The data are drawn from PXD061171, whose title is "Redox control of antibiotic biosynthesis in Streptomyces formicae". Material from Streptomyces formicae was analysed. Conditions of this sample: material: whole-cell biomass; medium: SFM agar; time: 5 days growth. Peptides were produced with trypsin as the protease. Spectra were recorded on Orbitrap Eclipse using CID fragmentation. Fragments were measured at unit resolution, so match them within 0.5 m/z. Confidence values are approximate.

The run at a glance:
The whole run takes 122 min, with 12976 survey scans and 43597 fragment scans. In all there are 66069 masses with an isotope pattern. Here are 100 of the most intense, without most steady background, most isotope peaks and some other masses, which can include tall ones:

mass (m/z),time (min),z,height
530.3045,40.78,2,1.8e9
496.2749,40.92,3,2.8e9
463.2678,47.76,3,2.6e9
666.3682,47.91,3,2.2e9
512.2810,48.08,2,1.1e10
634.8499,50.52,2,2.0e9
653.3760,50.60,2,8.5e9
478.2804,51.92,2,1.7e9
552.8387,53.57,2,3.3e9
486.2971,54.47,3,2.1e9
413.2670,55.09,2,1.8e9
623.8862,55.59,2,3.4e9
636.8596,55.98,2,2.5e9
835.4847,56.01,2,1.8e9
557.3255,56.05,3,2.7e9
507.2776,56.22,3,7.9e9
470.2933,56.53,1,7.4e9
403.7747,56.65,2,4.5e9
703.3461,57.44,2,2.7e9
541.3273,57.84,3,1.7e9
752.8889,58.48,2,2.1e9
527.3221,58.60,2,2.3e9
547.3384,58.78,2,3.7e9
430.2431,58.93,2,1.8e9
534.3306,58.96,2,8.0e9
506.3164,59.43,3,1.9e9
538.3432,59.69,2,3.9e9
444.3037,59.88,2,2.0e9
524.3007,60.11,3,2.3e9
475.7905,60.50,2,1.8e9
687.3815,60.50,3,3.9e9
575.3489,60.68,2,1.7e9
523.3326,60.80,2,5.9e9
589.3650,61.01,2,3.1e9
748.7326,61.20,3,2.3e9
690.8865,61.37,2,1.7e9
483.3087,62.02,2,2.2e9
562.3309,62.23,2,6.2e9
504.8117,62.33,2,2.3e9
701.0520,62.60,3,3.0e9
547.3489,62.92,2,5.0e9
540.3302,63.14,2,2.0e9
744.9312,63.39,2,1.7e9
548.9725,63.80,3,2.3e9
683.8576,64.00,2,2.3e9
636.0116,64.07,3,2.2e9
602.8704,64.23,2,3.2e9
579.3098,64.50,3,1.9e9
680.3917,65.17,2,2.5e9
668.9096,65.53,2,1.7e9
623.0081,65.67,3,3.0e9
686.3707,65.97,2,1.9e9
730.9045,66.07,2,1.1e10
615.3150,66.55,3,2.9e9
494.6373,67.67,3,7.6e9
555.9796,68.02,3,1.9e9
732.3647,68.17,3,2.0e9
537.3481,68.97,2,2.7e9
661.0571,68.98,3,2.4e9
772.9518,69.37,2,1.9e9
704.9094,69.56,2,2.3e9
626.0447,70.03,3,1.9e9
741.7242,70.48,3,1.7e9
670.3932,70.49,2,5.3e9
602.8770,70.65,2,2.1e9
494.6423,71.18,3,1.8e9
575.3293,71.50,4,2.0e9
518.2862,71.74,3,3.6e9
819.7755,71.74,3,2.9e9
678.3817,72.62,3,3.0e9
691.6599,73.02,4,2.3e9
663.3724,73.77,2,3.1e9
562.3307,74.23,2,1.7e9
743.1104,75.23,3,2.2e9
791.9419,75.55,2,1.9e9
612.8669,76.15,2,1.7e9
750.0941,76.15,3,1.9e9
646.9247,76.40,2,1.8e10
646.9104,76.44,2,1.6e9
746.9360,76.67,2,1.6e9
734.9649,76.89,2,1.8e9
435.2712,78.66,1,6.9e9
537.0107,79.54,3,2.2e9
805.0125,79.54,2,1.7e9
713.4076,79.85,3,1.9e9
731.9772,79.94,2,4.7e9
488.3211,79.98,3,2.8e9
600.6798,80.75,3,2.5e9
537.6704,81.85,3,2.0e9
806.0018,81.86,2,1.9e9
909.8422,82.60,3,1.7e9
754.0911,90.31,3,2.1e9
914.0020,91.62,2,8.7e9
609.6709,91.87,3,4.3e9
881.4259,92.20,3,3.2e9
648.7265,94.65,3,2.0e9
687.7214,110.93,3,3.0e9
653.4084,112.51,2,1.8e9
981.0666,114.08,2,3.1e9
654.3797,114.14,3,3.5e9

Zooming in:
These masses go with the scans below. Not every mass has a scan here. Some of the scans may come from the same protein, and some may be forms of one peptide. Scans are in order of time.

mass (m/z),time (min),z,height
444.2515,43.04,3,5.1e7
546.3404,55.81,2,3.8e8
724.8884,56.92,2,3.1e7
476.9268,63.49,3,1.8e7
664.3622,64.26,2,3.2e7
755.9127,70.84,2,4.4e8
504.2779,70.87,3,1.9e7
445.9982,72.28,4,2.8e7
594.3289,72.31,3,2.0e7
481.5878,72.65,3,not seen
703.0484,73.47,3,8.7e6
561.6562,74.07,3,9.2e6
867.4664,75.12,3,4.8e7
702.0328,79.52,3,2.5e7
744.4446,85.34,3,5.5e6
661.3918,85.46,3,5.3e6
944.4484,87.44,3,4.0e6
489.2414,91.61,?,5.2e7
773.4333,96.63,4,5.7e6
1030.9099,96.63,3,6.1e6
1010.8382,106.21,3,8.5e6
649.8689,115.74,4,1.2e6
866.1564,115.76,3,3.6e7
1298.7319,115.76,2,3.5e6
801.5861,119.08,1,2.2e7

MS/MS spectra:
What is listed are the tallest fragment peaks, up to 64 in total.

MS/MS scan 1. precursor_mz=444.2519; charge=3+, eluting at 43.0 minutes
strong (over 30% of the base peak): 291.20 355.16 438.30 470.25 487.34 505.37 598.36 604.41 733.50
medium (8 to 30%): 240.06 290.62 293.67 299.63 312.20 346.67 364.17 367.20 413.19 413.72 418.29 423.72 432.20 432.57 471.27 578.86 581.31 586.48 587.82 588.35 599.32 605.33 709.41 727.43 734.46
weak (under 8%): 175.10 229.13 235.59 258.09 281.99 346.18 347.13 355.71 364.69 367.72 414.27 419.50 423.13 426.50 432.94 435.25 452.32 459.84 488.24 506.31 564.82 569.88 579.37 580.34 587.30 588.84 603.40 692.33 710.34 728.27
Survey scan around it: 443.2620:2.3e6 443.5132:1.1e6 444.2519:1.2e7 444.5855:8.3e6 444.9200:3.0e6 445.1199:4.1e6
Assigned peaks:
y1 +R	175.10
y2 +H	312.20
y3 +T	413.19
y4 +G	470.25
y5 +Q	598.36
y5 2+	299.63
y6 +E	727.43
y6 2+	364.17
y7 2+ +V	413.72
b1 +(tmtpro)-L	418.29
b2 +S	505.37
b3 +V	604.41
b4 +E	733.50
b4 2+	367.20
b6 2+ +QG	459.84
b8 2+ +TH	578.86
y5-H2O	580.34
y5-NH3	581.31
y6-H2O	709.41
b2-H2O	487.34
b3-H2O	586.48
precursor-H2O 3+	438.30
y4 iso1	471.27
b2-H2O iso1	488.24
b2 iso1	506.31
b3-H2O iso1	587.30
y5 iso1	599.32
b3 iso1	605.33
y6 iso1	728.27
b4 iso1	734.46
Match: (tmtpro)-LSVEQGTHR (prob. 0.99)
Protein: Peptide chain release factor 2 (prfB, A0A291Q8M4)

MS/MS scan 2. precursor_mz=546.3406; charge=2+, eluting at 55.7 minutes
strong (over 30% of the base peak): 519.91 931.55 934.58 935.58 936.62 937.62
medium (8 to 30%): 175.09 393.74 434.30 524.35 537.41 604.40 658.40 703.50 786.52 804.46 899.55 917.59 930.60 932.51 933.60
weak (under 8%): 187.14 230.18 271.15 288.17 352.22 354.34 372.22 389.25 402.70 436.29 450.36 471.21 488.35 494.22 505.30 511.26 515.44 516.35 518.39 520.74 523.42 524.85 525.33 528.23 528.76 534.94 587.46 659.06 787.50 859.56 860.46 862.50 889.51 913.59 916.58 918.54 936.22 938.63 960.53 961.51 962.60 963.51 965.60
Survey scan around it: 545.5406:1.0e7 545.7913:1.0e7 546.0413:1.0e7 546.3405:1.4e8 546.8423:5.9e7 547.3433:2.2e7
Assigned peaks:
y1 +R	175.09
y3 +TI	389.25
y4 +V	488.35
y6 +AV	658.40
b1 +(tmtpro)-E	434.30
b2 +A	505.30
b3 +V	604.40
b4 +V	703.50
b5 +T	804.46
b6 +I	917.59
y2-NH3	271.15
y3-NH3	372.22
b5-H2O	786.52
b6-H2O	899.55
precursor-H2O 2+	537.41
b6 iso1	918.54
Match: (tmtpro)-EAVVTIR (prob. 0.99)
Protein: Peptide chain release factor 2 (prfB, A0A291Q8M4)

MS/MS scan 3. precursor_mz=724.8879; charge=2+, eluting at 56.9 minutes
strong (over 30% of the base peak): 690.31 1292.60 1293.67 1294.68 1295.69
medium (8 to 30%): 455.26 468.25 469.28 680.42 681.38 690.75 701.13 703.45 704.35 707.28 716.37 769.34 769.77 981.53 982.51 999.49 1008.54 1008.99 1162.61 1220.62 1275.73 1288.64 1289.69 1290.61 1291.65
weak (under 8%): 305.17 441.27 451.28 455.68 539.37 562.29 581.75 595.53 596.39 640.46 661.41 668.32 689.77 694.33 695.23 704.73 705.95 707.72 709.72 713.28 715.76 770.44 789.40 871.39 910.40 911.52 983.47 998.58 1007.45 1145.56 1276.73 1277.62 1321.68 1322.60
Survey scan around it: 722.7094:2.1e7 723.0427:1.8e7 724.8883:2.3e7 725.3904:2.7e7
Assigned peaks:
y3 +YIR	451.28
y6 +TGA	680.42
y8 +TE	910.40
y9 +A	981.53
b1 +(tmtpro)-Y	468.25
b2 +A	539.37
b3 +T	640.46
b4 +E	769.34
b7 +TGA	998.58
y5-NH3	562.29
Match: (tmtpro)-YATETGAYIR (prob. 0.55)
Protein: Pyruvate dehydrogenase E1 component (KY5_2447, A0A291Q7I9), if the peptide is right

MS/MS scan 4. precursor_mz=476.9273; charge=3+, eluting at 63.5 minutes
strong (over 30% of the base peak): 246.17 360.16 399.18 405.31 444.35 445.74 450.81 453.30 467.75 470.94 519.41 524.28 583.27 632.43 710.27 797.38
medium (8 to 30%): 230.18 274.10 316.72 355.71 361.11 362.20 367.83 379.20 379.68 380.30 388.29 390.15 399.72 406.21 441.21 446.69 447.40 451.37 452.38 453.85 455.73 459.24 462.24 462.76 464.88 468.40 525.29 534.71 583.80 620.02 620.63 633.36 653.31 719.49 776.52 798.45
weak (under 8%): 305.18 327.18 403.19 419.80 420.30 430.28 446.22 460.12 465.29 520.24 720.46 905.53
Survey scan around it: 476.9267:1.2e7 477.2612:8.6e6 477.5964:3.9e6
Assigned peaks:
y2 +AR	246.17
y4 +YD	524.28
y5 +E	653.31
y5 2+	327.18
y6 +G	710.27
y6 2+	355.71
y7 +S	797.38
y7 2+	399.18
y8 2+ +L	455.73
b2 +(tmtpro)-TL	519.41
b3 +L	632.43
b4 +S	719.49
b5 +G	776.52
b6 +E	905.53
b6 2+	453.30
b6-H2O 2+	444.35
precursor-H2O 3+	470.94
b2 iso1	520.24
y4 iso1	525.29
b3 iso1	633.36
b4 iso1	720.46
y7 iso1	798.45
Match: (tmtpro)-TLLSGEYDAR (prob. 0.99)
Protein: Peptide chain release factor 2 (prfB, A0A291Q8M4)

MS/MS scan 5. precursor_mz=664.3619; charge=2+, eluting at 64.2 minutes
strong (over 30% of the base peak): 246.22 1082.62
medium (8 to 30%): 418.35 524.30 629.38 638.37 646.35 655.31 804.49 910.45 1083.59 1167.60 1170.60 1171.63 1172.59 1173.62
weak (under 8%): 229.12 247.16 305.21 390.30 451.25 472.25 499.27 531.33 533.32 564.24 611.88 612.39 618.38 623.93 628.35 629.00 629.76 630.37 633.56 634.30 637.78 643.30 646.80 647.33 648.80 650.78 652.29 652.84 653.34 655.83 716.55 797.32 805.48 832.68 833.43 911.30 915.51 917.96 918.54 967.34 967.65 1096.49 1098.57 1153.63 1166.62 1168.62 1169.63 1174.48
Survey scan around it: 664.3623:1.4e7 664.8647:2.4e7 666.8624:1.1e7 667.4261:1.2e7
Relative to scan 4, the neutral mass is about 101.05 Da lighter. Shared peaks include scan 4's y2, y4 and y7. Moved by the same mass: scan 4's b2 to 418.35 (b1 here), b3 to 531.33 (b2 here), b4 to 618.38 (b3 here), b6 to 804.49 (b5 here).
Assigned peaks:
y2 +AR	246.22
y4 +YD	524.30
y7 +SGE	797.32
y8 +L	910.45
b1 +(tmtpro)-L	418.35
b2 +L	531.33
b3 +S	618.38
b5 +GE	804.49
b7 +YD	1082.62
b8 +A	1153.63
y2-NH3	229.12
a1	390.30
precursor-H2O 2+	655.31
b5 iso1	805.48
y8 iso1	911.30
b7 iso1	1083.59
Match: (tmtpro)-LLSGEYDAR (prob. 0.99)
Protein: Peptide chain release factor 2 (prfB, A0A291Q8M4)

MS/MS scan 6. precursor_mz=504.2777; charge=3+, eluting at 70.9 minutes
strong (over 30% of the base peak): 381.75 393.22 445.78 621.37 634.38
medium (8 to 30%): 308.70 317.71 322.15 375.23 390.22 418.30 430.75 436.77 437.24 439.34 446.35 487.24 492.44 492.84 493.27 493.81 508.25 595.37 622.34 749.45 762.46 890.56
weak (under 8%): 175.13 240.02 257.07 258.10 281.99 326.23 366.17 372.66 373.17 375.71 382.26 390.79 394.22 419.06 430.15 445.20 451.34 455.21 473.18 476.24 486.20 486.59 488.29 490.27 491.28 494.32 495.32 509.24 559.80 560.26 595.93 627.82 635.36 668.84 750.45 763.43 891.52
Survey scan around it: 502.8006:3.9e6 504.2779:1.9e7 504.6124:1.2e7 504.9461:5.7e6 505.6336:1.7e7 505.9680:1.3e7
Assigned peaks:
y1 +R	175.13
y2 +F	322.15
y3 +A	393.22
y4 +D	508.25
y5 +L	621.37
y6 +Q	749.45
y7 2+ +Q	439.34
b1 +(tmtpro)-L	418.30
b3 +SE	634.38
b3 2+	317.71
b4 +Q	762.46
b4 2+	381.75
b5 +Q	890.56
b5 2+	445.78
b7 2+ +LD	559.80
b8 2+ +A	595.37
b9 2+ +F	668.84
y4-H2O	490.27
y4-NH3	491.28
b2-H2O	487.24
b5-H2O 2+	436.77
a1	390.22
y6 2+ or y3-H2O	375.23
y3 iso1	394.22
b2-H2O iso1	488.29
y5 iso1	622.34
b3 iso1	635.36
y6 iso1	750.45
b4 iso1	763.43
b5 iso1	891.52
Match: (tmtpro)-LSEQQLDAFR (prob. 0.99)
Protein: Pyruvate dehydrogenase E1 component (KY5_2447, A0A291Q7I9)

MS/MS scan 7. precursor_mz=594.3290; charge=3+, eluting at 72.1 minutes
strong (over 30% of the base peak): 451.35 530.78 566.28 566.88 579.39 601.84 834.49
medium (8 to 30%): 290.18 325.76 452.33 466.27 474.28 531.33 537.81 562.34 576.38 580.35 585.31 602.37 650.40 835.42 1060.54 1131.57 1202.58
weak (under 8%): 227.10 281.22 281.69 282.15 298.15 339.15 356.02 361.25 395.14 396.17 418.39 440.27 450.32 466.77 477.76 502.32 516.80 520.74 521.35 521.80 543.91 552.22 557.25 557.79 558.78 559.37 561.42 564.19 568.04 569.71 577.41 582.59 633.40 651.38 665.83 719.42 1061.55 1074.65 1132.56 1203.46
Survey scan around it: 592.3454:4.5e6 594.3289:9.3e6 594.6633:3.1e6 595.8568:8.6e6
Assigned peaks:
y1 +K(tmtpro)	451.35
y2 +Q	579.39
y2 2+	290.18
y3 +A	650.40
y3 2+	325.76
y4 2+ +A	361.25
y6 2+ +PE	474.28
b1 +(tmtpro)-L	418.39
b3 +WD	719.42
b4 +D	834.49
b5 2+ +P	466.27
b6 +E	1060.54
b6 2+	530.78
b7 +A	1131.57
b7 2+	566.28
b8 +A	1202.58
b8 2+	601.84
b9 2+ +Q	665.83
y2-H2O	561.42
y2-NH3	562.34
y3-NH3	633.40
b6-H2O 2+	521.80
b7-H2O 2+	557.25
a2	576.38
y1 iso1	452.33
y2 iso1	580.35
y3 iso1	651.38
b4 iso1	835.42
b6 iso1	1061.55
b7 iso1	1132.56
b8 iso1	1203.46
Match: (tmtpro)-LWDDPEAAQK(tmtpro) (prob. 0.99)
Protein: Peptide chain release factor 2 (prfB, A0A291Q8M4)

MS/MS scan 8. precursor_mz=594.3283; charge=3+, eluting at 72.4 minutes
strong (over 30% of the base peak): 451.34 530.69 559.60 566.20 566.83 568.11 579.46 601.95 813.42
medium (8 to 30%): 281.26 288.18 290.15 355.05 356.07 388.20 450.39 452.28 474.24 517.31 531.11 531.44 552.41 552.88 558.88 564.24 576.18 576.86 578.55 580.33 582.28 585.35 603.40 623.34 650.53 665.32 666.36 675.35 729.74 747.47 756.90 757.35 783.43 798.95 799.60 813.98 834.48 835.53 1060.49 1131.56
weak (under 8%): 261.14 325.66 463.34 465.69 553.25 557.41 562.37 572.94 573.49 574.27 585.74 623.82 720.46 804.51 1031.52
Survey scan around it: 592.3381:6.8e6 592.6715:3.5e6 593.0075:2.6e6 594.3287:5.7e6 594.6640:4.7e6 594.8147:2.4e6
The same precursor as scan 7 and at about the same time. The peaks in common include that scan's b7, b7 2+, b8 2+, y1, y2, y3, y3 2+ and y6 2+.
Assigned peaks:
y1 +K(tmtpro)	451.34
y2 +Q	579.46
y3 +A	650.53
y3 2+	325.66
y6 2+ +PEA	474.24
b4	834.48
b6 +PE	1060.49
b6 2+	530.69
b7 +A	1131.56
b7 2+	566.20
b8 2+ +A	601.95
y2-NH3	562.37
b7-H2O 2+	557.41
y1 iso1	452.28
y2 iso1	580.33
b4 iso1	835.53
Match: (tmtpro)-LWDDPEAAQK(tmtpro) (prob. 0.99)
Protein: Peptide chain release factor 2 (prfB, A0A291Q8M4)

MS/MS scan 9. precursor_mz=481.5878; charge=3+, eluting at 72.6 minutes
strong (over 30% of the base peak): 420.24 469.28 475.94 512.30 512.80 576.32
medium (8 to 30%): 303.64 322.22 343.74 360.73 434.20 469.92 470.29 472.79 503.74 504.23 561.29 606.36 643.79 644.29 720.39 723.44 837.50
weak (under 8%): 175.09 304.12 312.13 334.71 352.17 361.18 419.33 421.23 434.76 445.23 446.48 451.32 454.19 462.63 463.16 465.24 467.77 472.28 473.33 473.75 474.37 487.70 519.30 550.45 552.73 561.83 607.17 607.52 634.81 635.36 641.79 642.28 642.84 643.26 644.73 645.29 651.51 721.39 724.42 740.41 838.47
Assigned peaks:
y1 +R	175.09
y2 +F	322.22
y3 +F	469.28
y4 +H	606.36
y4 2+	303.64
y5 +N	720.39
y5 2+	360.73
y6 2+ +F	434.20
y8 2+ +VG	512.30
b1 +(tmtpro)-D	420.24
b2 +V	519.30
b3 +G	576.32
b4 +F	723.44
b5 +N	837.50
b7 2+ +HF	561.29
b8 2+ +F	634.81
y3-H2O	451.32
precursor-H2O 3+	475.94
b1 iso1	421.23
y4 iso1	607.17
y5 iso1	721.39
b4 iso1	724.42
b5 iso1	838.47
Match: (tmtpro)-DVGFNHFFR (prob. 0.99)
Protein: Pyruvate dehydrogenase E1 component (KY5_2447, A0A291Q7I9)

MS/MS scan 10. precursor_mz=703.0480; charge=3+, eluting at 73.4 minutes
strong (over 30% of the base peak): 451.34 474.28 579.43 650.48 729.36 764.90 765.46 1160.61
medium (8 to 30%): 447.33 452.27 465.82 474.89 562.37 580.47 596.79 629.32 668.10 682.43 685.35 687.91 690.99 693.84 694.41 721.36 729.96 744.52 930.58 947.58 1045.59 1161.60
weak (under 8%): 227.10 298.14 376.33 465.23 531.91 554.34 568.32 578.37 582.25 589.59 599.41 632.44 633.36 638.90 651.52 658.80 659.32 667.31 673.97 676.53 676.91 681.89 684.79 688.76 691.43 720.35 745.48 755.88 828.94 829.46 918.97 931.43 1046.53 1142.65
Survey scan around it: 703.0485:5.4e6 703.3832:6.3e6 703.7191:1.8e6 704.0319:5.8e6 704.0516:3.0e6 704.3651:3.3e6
Relative to scan 7, the neutral mass is about 326.16 Da heavier. The peaks in common include that scan's y1, y2, y3 and y6 2+. Shifted by that mass, divided by the ion's charge: that scan's b1 to 744.52 (b5 here), b3 to 1045.59 (b7 here), b4 to 1160.61 (b8 here), b5 2+ to 629.32 (b9 2+ here), b6 2+ to 693.84 (b10 2+ here).
Assigned peaks:
y1 +K(tmtpro)	451.34
y2 +Q	579.43
y3 +A	650.48
y4 +A	721.36
y6 +PE	947.58
y6 2+	474.28
y7 2+ +D	531.91
y8 2+ +D	589.59
y9 2+ +W	682.43
b1 +(tmtpro)-A	376.33
b2 +A	447.33
b5 +PSL	744.52
b6 +W	930.58
b7 +D	1045.59
b8 +D	1160.61
b9 2+ +P	629.32
b10 2+ +E	693.84
b11 2+ +A	729.36
b12 2+ +A	764.90
b13 2+ +Q	828.94
y2-NH3	562.37
y3-H2O	632.44
b8-H2O	1142.65
b11-H2O 2+	720.35
b12-H2O 2+	755.88
y1 iso1	452.27
y2 iso1	580.47
y3 iso1	651.52
b5 iso1	745.48
b6 iso1	931.43
b7 iso1	1046.53
b8 iso1	1161.60
Match: (tmtpro)-AAPSLWDDPEAAQK(tmtpro) (prob. 0.99)
Protein: Peptide chain release factor 2 (prfB, A0A291Q8M4)

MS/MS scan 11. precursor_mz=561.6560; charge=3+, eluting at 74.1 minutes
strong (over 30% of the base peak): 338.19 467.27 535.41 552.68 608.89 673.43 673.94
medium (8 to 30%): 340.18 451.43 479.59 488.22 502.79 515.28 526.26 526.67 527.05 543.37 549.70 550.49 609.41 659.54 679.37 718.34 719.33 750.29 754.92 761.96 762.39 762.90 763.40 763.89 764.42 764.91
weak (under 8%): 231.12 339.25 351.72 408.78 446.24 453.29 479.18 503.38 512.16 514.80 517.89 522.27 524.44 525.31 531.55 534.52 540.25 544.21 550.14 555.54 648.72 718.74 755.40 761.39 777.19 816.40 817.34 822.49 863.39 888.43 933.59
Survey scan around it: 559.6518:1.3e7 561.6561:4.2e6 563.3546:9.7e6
Assigned peaks:
y2 +YR	338.19
y3 +E	467.27
y5 +PD	679.37
y5 2+	340.18
y6 +A	750.29
y7 +I	863.39
b5	933.59
b6 2+ +A	502.79
b8 2+ +PD	608.89
b9 2+ +E	673.43
b10 2+ +Y	754.92
Match: (tmtpro)-RFVLIAPDEYR (prob. 0.95)
Protein: Pyruvate dehydrogenase E1 component (KY5_2447, A0A291Q7I9)

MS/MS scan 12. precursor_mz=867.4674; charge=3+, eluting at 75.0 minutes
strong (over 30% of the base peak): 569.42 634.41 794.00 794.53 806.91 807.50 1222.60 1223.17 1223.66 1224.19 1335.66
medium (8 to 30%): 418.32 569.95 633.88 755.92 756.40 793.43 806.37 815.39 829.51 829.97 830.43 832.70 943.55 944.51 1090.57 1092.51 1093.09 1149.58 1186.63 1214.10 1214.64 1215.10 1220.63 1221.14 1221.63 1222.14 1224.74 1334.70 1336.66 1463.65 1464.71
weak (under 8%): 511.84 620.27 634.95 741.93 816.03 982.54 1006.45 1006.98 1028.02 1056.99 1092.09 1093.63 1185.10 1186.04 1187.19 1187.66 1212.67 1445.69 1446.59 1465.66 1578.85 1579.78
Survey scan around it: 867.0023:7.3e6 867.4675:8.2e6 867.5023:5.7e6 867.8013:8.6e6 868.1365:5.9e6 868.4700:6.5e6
Assigned peaks:
y8	943.55
y9 +F	1090.57
y11 +PF	1334.70
y12 +E	1463.65
y13 +D	1578.85
y14 2+ +K(tmtpro)	1006.45
y15 2+ +T	1056.99
y16 2+ +A	1092.09
b1 +(tmtpro)-I	418.32
b4 2+ +ATK(tmtpro)	511.84
b5 2+ +D	569.42
b6 2+ +E	633.88
b8 2+ +PF	756.40
b9 2+ +F	829.51
b13 2+	1028.02
b15 2+ +EI	1149.58
b16 2+ +E	1214.10
y10-NH3	1220.63
y12-H2O	1445.69
y12-H2O iso1	1446.59
y13 iso1	1579.78
Match: (tmtpro)-IATK(tmtpro)DEPFFPGNEEIER (prob. 0.99)
Protein: Pyruvate dehydrogenase E1 component (KY5_2447, A0A291Q7I9)

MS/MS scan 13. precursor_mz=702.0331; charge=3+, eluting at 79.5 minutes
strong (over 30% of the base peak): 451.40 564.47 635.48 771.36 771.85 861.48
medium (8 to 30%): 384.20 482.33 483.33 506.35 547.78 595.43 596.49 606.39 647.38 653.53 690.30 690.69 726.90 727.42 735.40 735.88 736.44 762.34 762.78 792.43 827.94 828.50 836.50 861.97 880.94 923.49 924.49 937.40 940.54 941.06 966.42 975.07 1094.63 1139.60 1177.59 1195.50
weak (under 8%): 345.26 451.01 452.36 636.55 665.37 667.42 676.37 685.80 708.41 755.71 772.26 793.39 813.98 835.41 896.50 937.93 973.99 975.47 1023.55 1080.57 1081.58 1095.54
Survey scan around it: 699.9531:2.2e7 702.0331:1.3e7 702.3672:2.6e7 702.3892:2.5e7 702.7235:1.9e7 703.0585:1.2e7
Assigned peaks:
y3 +LGR	345.26
y4 +H	482.33
y5 +L	595.43
y6 +I	708.41
y7 +Q	836.50
y9 +DE	1080.57
b3 +(tmtpro)-AMV	606.39
b4 +E	735.40
b5 +G	792.43
b6 +M	923.49
b8 +TD	1139.60
y12-H2O 2+	676.37
y5 iso1	596.49
b5 iso1	793.39
b6 iso1	924.49
Match: (tmtpro)-AMVEGMTDEQILHLGR (prob. 0.90)
Protein: Pyruvate dehydrogenase E1 component (KY5_2447, A0A291Q7I9)

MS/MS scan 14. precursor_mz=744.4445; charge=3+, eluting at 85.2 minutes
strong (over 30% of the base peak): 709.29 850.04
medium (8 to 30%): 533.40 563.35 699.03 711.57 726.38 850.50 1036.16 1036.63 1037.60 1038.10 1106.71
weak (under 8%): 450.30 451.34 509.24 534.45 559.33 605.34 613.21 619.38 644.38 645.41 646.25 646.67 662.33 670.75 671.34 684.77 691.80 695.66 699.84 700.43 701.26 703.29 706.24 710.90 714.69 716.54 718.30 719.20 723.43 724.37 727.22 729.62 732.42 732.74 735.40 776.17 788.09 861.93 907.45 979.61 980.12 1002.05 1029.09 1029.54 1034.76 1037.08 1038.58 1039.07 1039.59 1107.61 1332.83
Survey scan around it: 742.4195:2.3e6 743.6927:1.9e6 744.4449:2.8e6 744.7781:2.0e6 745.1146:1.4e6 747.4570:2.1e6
Assigned peaks:
y11	1106.71
y13 +PE	1332.83
y16 2+ +LPR	850.04
b2 +(tmtpro)-LD	533.40
b7 2+	563.35
b17 2+	1029.09
b11-NH3 2+	709.29
b2 iso1	534.45
Match: (tmtpro)-LDLPRPEPGPGQLLVAVR (prob. 0.75)
Protein: Putative oxidoreductase (KY5_7010c, A0A291QKD2), if the peptide is right

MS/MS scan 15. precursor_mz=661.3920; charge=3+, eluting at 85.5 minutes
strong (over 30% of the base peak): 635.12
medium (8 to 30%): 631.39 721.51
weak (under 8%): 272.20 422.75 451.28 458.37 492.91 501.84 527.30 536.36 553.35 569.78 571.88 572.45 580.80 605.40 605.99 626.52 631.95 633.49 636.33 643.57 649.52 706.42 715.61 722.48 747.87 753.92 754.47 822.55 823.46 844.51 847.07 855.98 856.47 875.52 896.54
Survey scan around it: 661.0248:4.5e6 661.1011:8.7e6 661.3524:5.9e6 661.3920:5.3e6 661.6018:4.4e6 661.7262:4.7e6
Assigned peaks:
y7	721.51
y8 +T	822.55
b6 2+	458.37
b10 2+	631.39
b9-H2O 2+	571.88
y7 iso1	722.48
y8 iso1	823.46
Match: (tmtpro)-LLAIEASSATPAPALPR (prob. 0.90)
Protein: Secreted protein (KY5_4465, A0A291QDE5)

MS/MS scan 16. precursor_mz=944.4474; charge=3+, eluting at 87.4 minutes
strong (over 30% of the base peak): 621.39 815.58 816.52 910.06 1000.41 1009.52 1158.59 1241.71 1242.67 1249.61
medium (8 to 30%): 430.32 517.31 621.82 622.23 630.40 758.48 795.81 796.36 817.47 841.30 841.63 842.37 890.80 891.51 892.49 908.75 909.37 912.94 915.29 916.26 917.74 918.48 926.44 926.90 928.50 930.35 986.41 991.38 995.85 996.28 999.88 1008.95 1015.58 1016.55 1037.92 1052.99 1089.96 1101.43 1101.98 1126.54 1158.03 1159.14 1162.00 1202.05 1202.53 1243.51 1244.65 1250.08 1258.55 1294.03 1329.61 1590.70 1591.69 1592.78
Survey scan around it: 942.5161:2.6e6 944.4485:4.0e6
Assigned peaks:
y4	430.32
y5 +S	517.31
y6 +L	630.40
y7 +Q	758.48
y8 +G	815.58
y9 +L	928.50
y10 +S	1015.58
y12 +PE	1241.71
y12 2+	621.39
y17 2+	910.06
y19 2+ +GD	996.28
y20 2+ +L	1052.99
b14	1590.70
b14 2+	795.81
b18 2+	1008.95
b19 2+ +G	1037.92
b20 2+ +Q	1101.43
b21 2+ +L	1158.03
b23 2+ +SI	1258.55
b25 2+ or b12-NH3	1329.61
y8 iso1	816.52
y10 iso1	1016.55
y12 iso1	1242.67
Match: SHVWAFLGDGEM(ox)DEPESLGQLSIAAR (prob. 0.99)
Protein: Pyruvate dehydrogenase E1 component (KY5_2447, A0A291Q7I9)

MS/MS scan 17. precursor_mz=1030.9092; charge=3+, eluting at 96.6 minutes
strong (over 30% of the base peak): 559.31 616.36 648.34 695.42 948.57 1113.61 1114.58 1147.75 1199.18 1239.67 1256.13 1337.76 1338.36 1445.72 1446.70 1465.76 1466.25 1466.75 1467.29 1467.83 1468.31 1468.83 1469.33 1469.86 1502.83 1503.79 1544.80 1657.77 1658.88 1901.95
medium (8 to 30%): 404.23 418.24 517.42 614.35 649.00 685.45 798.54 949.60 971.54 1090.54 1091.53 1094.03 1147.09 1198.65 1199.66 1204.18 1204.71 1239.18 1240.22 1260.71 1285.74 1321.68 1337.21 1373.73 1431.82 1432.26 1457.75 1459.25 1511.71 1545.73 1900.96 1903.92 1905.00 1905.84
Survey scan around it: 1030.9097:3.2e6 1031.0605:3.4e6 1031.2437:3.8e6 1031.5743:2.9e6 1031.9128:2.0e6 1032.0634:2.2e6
Assigned peaks:
y2 +YK(tmtpro)	614.35
y3 +A	685.45
y4 +L	798.54
y8 2+	648.34
y16 2+	1094.03
y18 2+ +PL	1198.65
y19 2+ +N	1256.13
y20 2+ +Y	1337.21
b1 +(tmtpro)-I	418.24
b3 +YN	695.42
b17 2+	1147.09
b19 2+ +LA	1239.67
b7 or b16 2+	1090.54
Match: (tmtpro)-IYNPLGQQYEAVDRDLLLAYK(tmtpro) (prob. 0.90)
Protein: Pyruvate dehydrogenase E1 component (KY5_2447, A0A291Q7I9)

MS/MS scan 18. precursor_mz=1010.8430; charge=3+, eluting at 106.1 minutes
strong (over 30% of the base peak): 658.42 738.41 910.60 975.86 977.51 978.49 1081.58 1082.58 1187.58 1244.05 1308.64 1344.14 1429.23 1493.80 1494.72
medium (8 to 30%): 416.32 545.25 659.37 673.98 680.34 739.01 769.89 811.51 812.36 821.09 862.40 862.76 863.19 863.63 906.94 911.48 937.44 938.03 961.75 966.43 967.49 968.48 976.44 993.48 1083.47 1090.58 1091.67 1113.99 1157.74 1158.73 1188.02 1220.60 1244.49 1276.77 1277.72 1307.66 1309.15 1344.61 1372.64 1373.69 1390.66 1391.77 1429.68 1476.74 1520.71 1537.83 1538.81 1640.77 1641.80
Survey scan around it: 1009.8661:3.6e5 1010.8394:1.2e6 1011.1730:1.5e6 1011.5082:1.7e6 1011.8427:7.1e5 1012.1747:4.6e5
Assigned peaks:
y4	416.32
y5 +E	545.25
y6 +L	658.42
y9 +DGF	977.51
y10 +I	1090.58
y12 +GE	1276.77
y13 +N	1390.66
y14 +F	1537.83
y16 2+ +SV	862.76
y18 2+ +PE	975.86
b4	811.51
b5 +V	910.60
b6 +G	967.49
b7 +N	1081.58
b9 +PE	1307.66
b11 +SV	1493.80
b12 +F	1640.77
b12 2+	821.09
b14 2+ +NG	906.94
b20 2+	1244.05
b22 2+ +EA	1344.14
b11-NH3	1476.74
y6 iso1	659.37
b4 iso1	812.36
b5 iso1	911.48
b7 iso1	1082.58
y10 iso1	1091.67
y13 iso1	1391.77
b11 iso1	1494.72
b12 iso1	1641.80
Match: (tmtpro)-TEFEVGNPESVFNGEIDGFLEAGIR (prob. 0.99)
Protein: Peptide chain release factor 2 (prfB, A0A291Q8M4)

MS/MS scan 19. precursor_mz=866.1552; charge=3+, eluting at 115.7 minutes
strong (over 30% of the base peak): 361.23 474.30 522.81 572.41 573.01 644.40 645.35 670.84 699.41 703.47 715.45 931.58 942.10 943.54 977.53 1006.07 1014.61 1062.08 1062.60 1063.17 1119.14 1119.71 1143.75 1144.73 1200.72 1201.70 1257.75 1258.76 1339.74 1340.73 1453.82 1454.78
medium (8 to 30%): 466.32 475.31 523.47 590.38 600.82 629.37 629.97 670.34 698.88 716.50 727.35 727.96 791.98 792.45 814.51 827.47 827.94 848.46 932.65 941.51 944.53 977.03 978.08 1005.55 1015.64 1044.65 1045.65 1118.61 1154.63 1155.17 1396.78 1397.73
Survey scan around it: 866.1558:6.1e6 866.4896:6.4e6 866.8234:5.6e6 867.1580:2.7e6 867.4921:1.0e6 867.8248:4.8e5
Assigned peaks:
y3 +ADR	361.23
y4 +L	474.30
y6 +GL	644.40
y7 +A	715.45
y8 +V	814.51
y9 +E	943.54
y10 +A	1014.61
y13 +PDL	1339.74
y13 2+	670.84
y14 +G	1396.78
y14 2+	698.88
y15 +G	1453.82
y15 2+	727.35
b3 +(tmtpro)-VDA	590.38
b4 +I	703.47
b6 +LD	931.58
b6 2+	466.32
b7 +L	1044.65
b8 +V	1143.75
b9 +G	1200.72
b10 +G	1257.75
b10 2+	629.37
b13 2+ +PDL	792.45
b14 2+ +A	827.94
b16 2+ +EV	941.51
b17 2+ +A	977.53
b18 2+ +G	1005.55
b19 2+ +L	1062.60
b20 2+ +L	1119.14
b21 2+ +A	1154.63
b3-H2O or b8 2+	572.41
y4 iso1	475.31
y6 iso1	645.35
y7 iso1	716.50
b6 iso1	932.65
y9 iso1	944.53
y10 iso1	1015.64
b7 iso1	1045.65
b8 iso1	1144.73
b9 iso1	1201.70
b10 iso1	1258.76
Match: (tmtpro)-VDAILDLVGGPDLAEVAGLLADR (prob. 0.99)
Protein: Putative oxidoreductase (KY5_7010c, A0A291QKD2)

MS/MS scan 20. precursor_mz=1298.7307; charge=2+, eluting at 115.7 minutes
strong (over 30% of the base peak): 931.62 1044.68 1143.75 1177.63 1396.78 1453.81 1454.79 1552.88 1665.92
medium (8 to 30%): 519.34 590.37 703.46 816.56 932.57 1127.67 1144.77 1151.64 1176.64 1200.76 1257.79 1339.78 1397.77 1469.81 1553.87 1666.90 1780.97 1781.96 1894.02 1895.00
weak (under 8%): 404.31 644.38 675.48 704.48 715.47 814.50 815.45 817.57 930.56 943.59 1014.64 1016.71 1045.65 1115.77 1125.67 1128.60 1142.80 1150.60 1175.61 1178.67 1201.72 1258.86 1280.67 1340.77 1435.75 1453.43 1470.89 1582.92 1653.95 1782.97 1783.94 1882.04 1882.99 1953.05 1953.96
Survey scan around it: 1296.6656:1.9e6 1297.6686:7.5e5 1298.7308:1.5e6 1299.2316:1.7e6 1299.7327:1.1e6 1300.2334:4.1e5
The same neutral mass as scan 19, at another charge and at about the same time. Recurring here: that scan's y6, y7, y8, y9, y10, y13, y14 and y15.
Assigned peaks:
y6	644.38
y7 +A	715.47
y8 +V	814.50
y9 +E	943.59
y10 +A	1014.64
y11 +L	1127.67
y13 +PD	1339.78
y14 +G	1396.78
y15 +G	1453.81
y16 +V	1552.88
y17 +L	1665.92
y18 +D	1780.97
y19 +L	1894.02
b1 +(tmtpro)-V	404.31
b2 +D	519.34
b3 +A	590.37
b4 +I	703.46
b5 +L	816.56
b6 +D	931.62
b7 +L	1044.68
b8 +V	1143.75
b9 +G	1200.76
b10 +G	1257.79
b12 +PD	1469.81
b13 +L	1582.92
b14 +A	1653.95
b16 +EV	1882.04
b17 +A	1953.05
y15-H2O	1435.75
b8-H2O	1125.67
a4	675.48
a7	1016.71
a8	1115.77
b4 iso1	704.48
y8 iso1	815.45
b5 iso1	817.57
b6 iso1	932.57
b7 iso1	1045.65
y11 iso1	1128.60
b8 iso1	1144.77
b9 iso1	1201.72
b10 iso1	1258.86
y13 iso1	1340.77
y14 iso1	1397.77
y15 iso1	1454.79
b12 iso1	1470.89
y16 iso1	1553.87
y17 iso1	1666.90
y18 iso1	1781.96
b16 iso1	1882.99
y19 iso1	1895.00
b17 iso1	1953.96
Match: (tmtpro)-VDAILDLVGGPDLAEVAGLLADR (prob. 0.99)
Protein: Putative oxidoreductase (KY5_7010c, A0A291QKD2)

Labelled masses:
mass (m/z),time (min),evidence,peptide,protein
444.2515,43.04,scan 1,(tmtpro)-LSVEQGTHR,prfB
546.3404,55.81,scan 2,(tmtpro)-EAVVTIR,prfB
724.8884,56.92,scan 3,(tmtpro)-YATETGAYIR (uncertain),"Pyruvate dehydrogenase E1 component (A0A291Q7I9), if the peptide is right"
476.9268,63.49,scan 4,(tmtpro)-TLLSGEYDAR,prfB
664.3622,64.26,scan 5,(tmtpro)-LLSGEYDAR,prfB
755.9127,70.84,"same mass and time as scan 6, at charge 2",(tmtpro)-LSEQQLDAFR,Pyruvate dehydrogenase E1 component (A0A291Q7I9)
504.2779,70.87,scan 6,(tmtpro)-LSEQQLDAFR,Pyruvate dehydrogenase E1 component (A0A291Q7I9)
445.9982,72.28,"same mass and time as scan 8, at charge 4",(tmtpro)-LWDDPEAAQK(tmtpro),prfB
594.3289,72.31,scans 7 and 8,(tmtpro)-LWDDPEAAQK(tmtpro),prfB
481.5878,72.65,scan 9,(tmtpro)-DVGFNHFFR,Pyruvate dehydrogenase E1 component (A0A291Q7I9)
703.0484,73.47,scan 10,(tmtpro)-AAPSLWDDPEAAQK(tmtpro),prfB
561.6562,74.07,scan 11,(tmtpro)-RFVLIAPDEYR,Pyruvate dehydrogenase E1 component (A0A291Q7I9)
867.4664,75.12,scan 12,(tmtpro)-IATK(tmtpro)DEPFFPGNEEIER,Pyruvate dehydrogenase E1 component (A0A291Q7I9)
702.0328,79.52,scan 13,(tmtpro)-AMVEGMTDEQILHLGR,Pyruvate dehydrogenase E1 component (A0A291Q7I9)
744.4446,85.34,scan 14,(tmtpro)-LDLPRPEPGPGQLLVAVR (uncertain),"Putative oxidoreductase (A0A291QKD2), if the peptide is right"
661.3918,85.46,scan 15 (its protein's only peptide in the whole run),(tmtpro)-LLAIEASSATPAPALPR,Secreted protein (A0A291QDE5) (rests on one peptide)
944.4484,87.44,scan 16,SHVWAFLGDGEM(ox)DEPESLGQLSIAAR,Pyruvate dehydrogenase E1 component (A0A291Q7I9)
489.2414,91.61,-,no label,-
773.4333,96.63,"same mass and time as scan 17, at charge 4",(tmtpro)-IYNPLGQQYEAVDRDLLLAYK(tmtpro),Pyruvate dehydrogenase E1 component (A0A291Q7I9)
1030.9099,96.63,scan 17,(tmtpro)-IYNPLGQQYEAVDRDLLLAYK(tmtpro),Pyruvate dehydrogenase E1 component (A0A291Q7I9)
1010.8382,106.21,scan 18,(tmtpro)-TEFEVGNPESVFNGEIDGFLEAGIR,prfB
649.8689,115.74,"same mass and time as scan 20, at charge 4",(tmtpro)-VDAILDLVGGPDLAEVAGLLADR,Putative oxidoreductase (A0A291QKD2)
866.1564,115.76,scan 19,(tmtpro)-VDAILDLVGGPDLAEVAGLLADR,Putative oxidoreductase (A0A291QKD2)
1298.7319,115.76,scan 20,(tmtpro)-VDAILDLVGGPDLAEVAGLLADR,Putative oxidoreductase (A0A291QKD2)
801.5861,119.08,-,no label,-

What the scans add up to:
- Scans 1, 2, 4, 5, 7, 8, 10 and 18: 7 peptides of Peptide chain release factor 2 (prfB, A0A291Q8M4). These scans cover residues 25-38, 100-116, 175-183 and 321-345 of its 352 residues.
- Scans 6, 9, 11, 12, 13, 16 and 17: 7 peptides of Pyruvate dehydrogenase E1 component (KY5_2447, A0A291Q7I9). These scans cover residues 76-92, 131-139, 170-179, 237-262, 361-376, 531-541 and 554-574 of its 910 residues. Scan 3 may belong here too.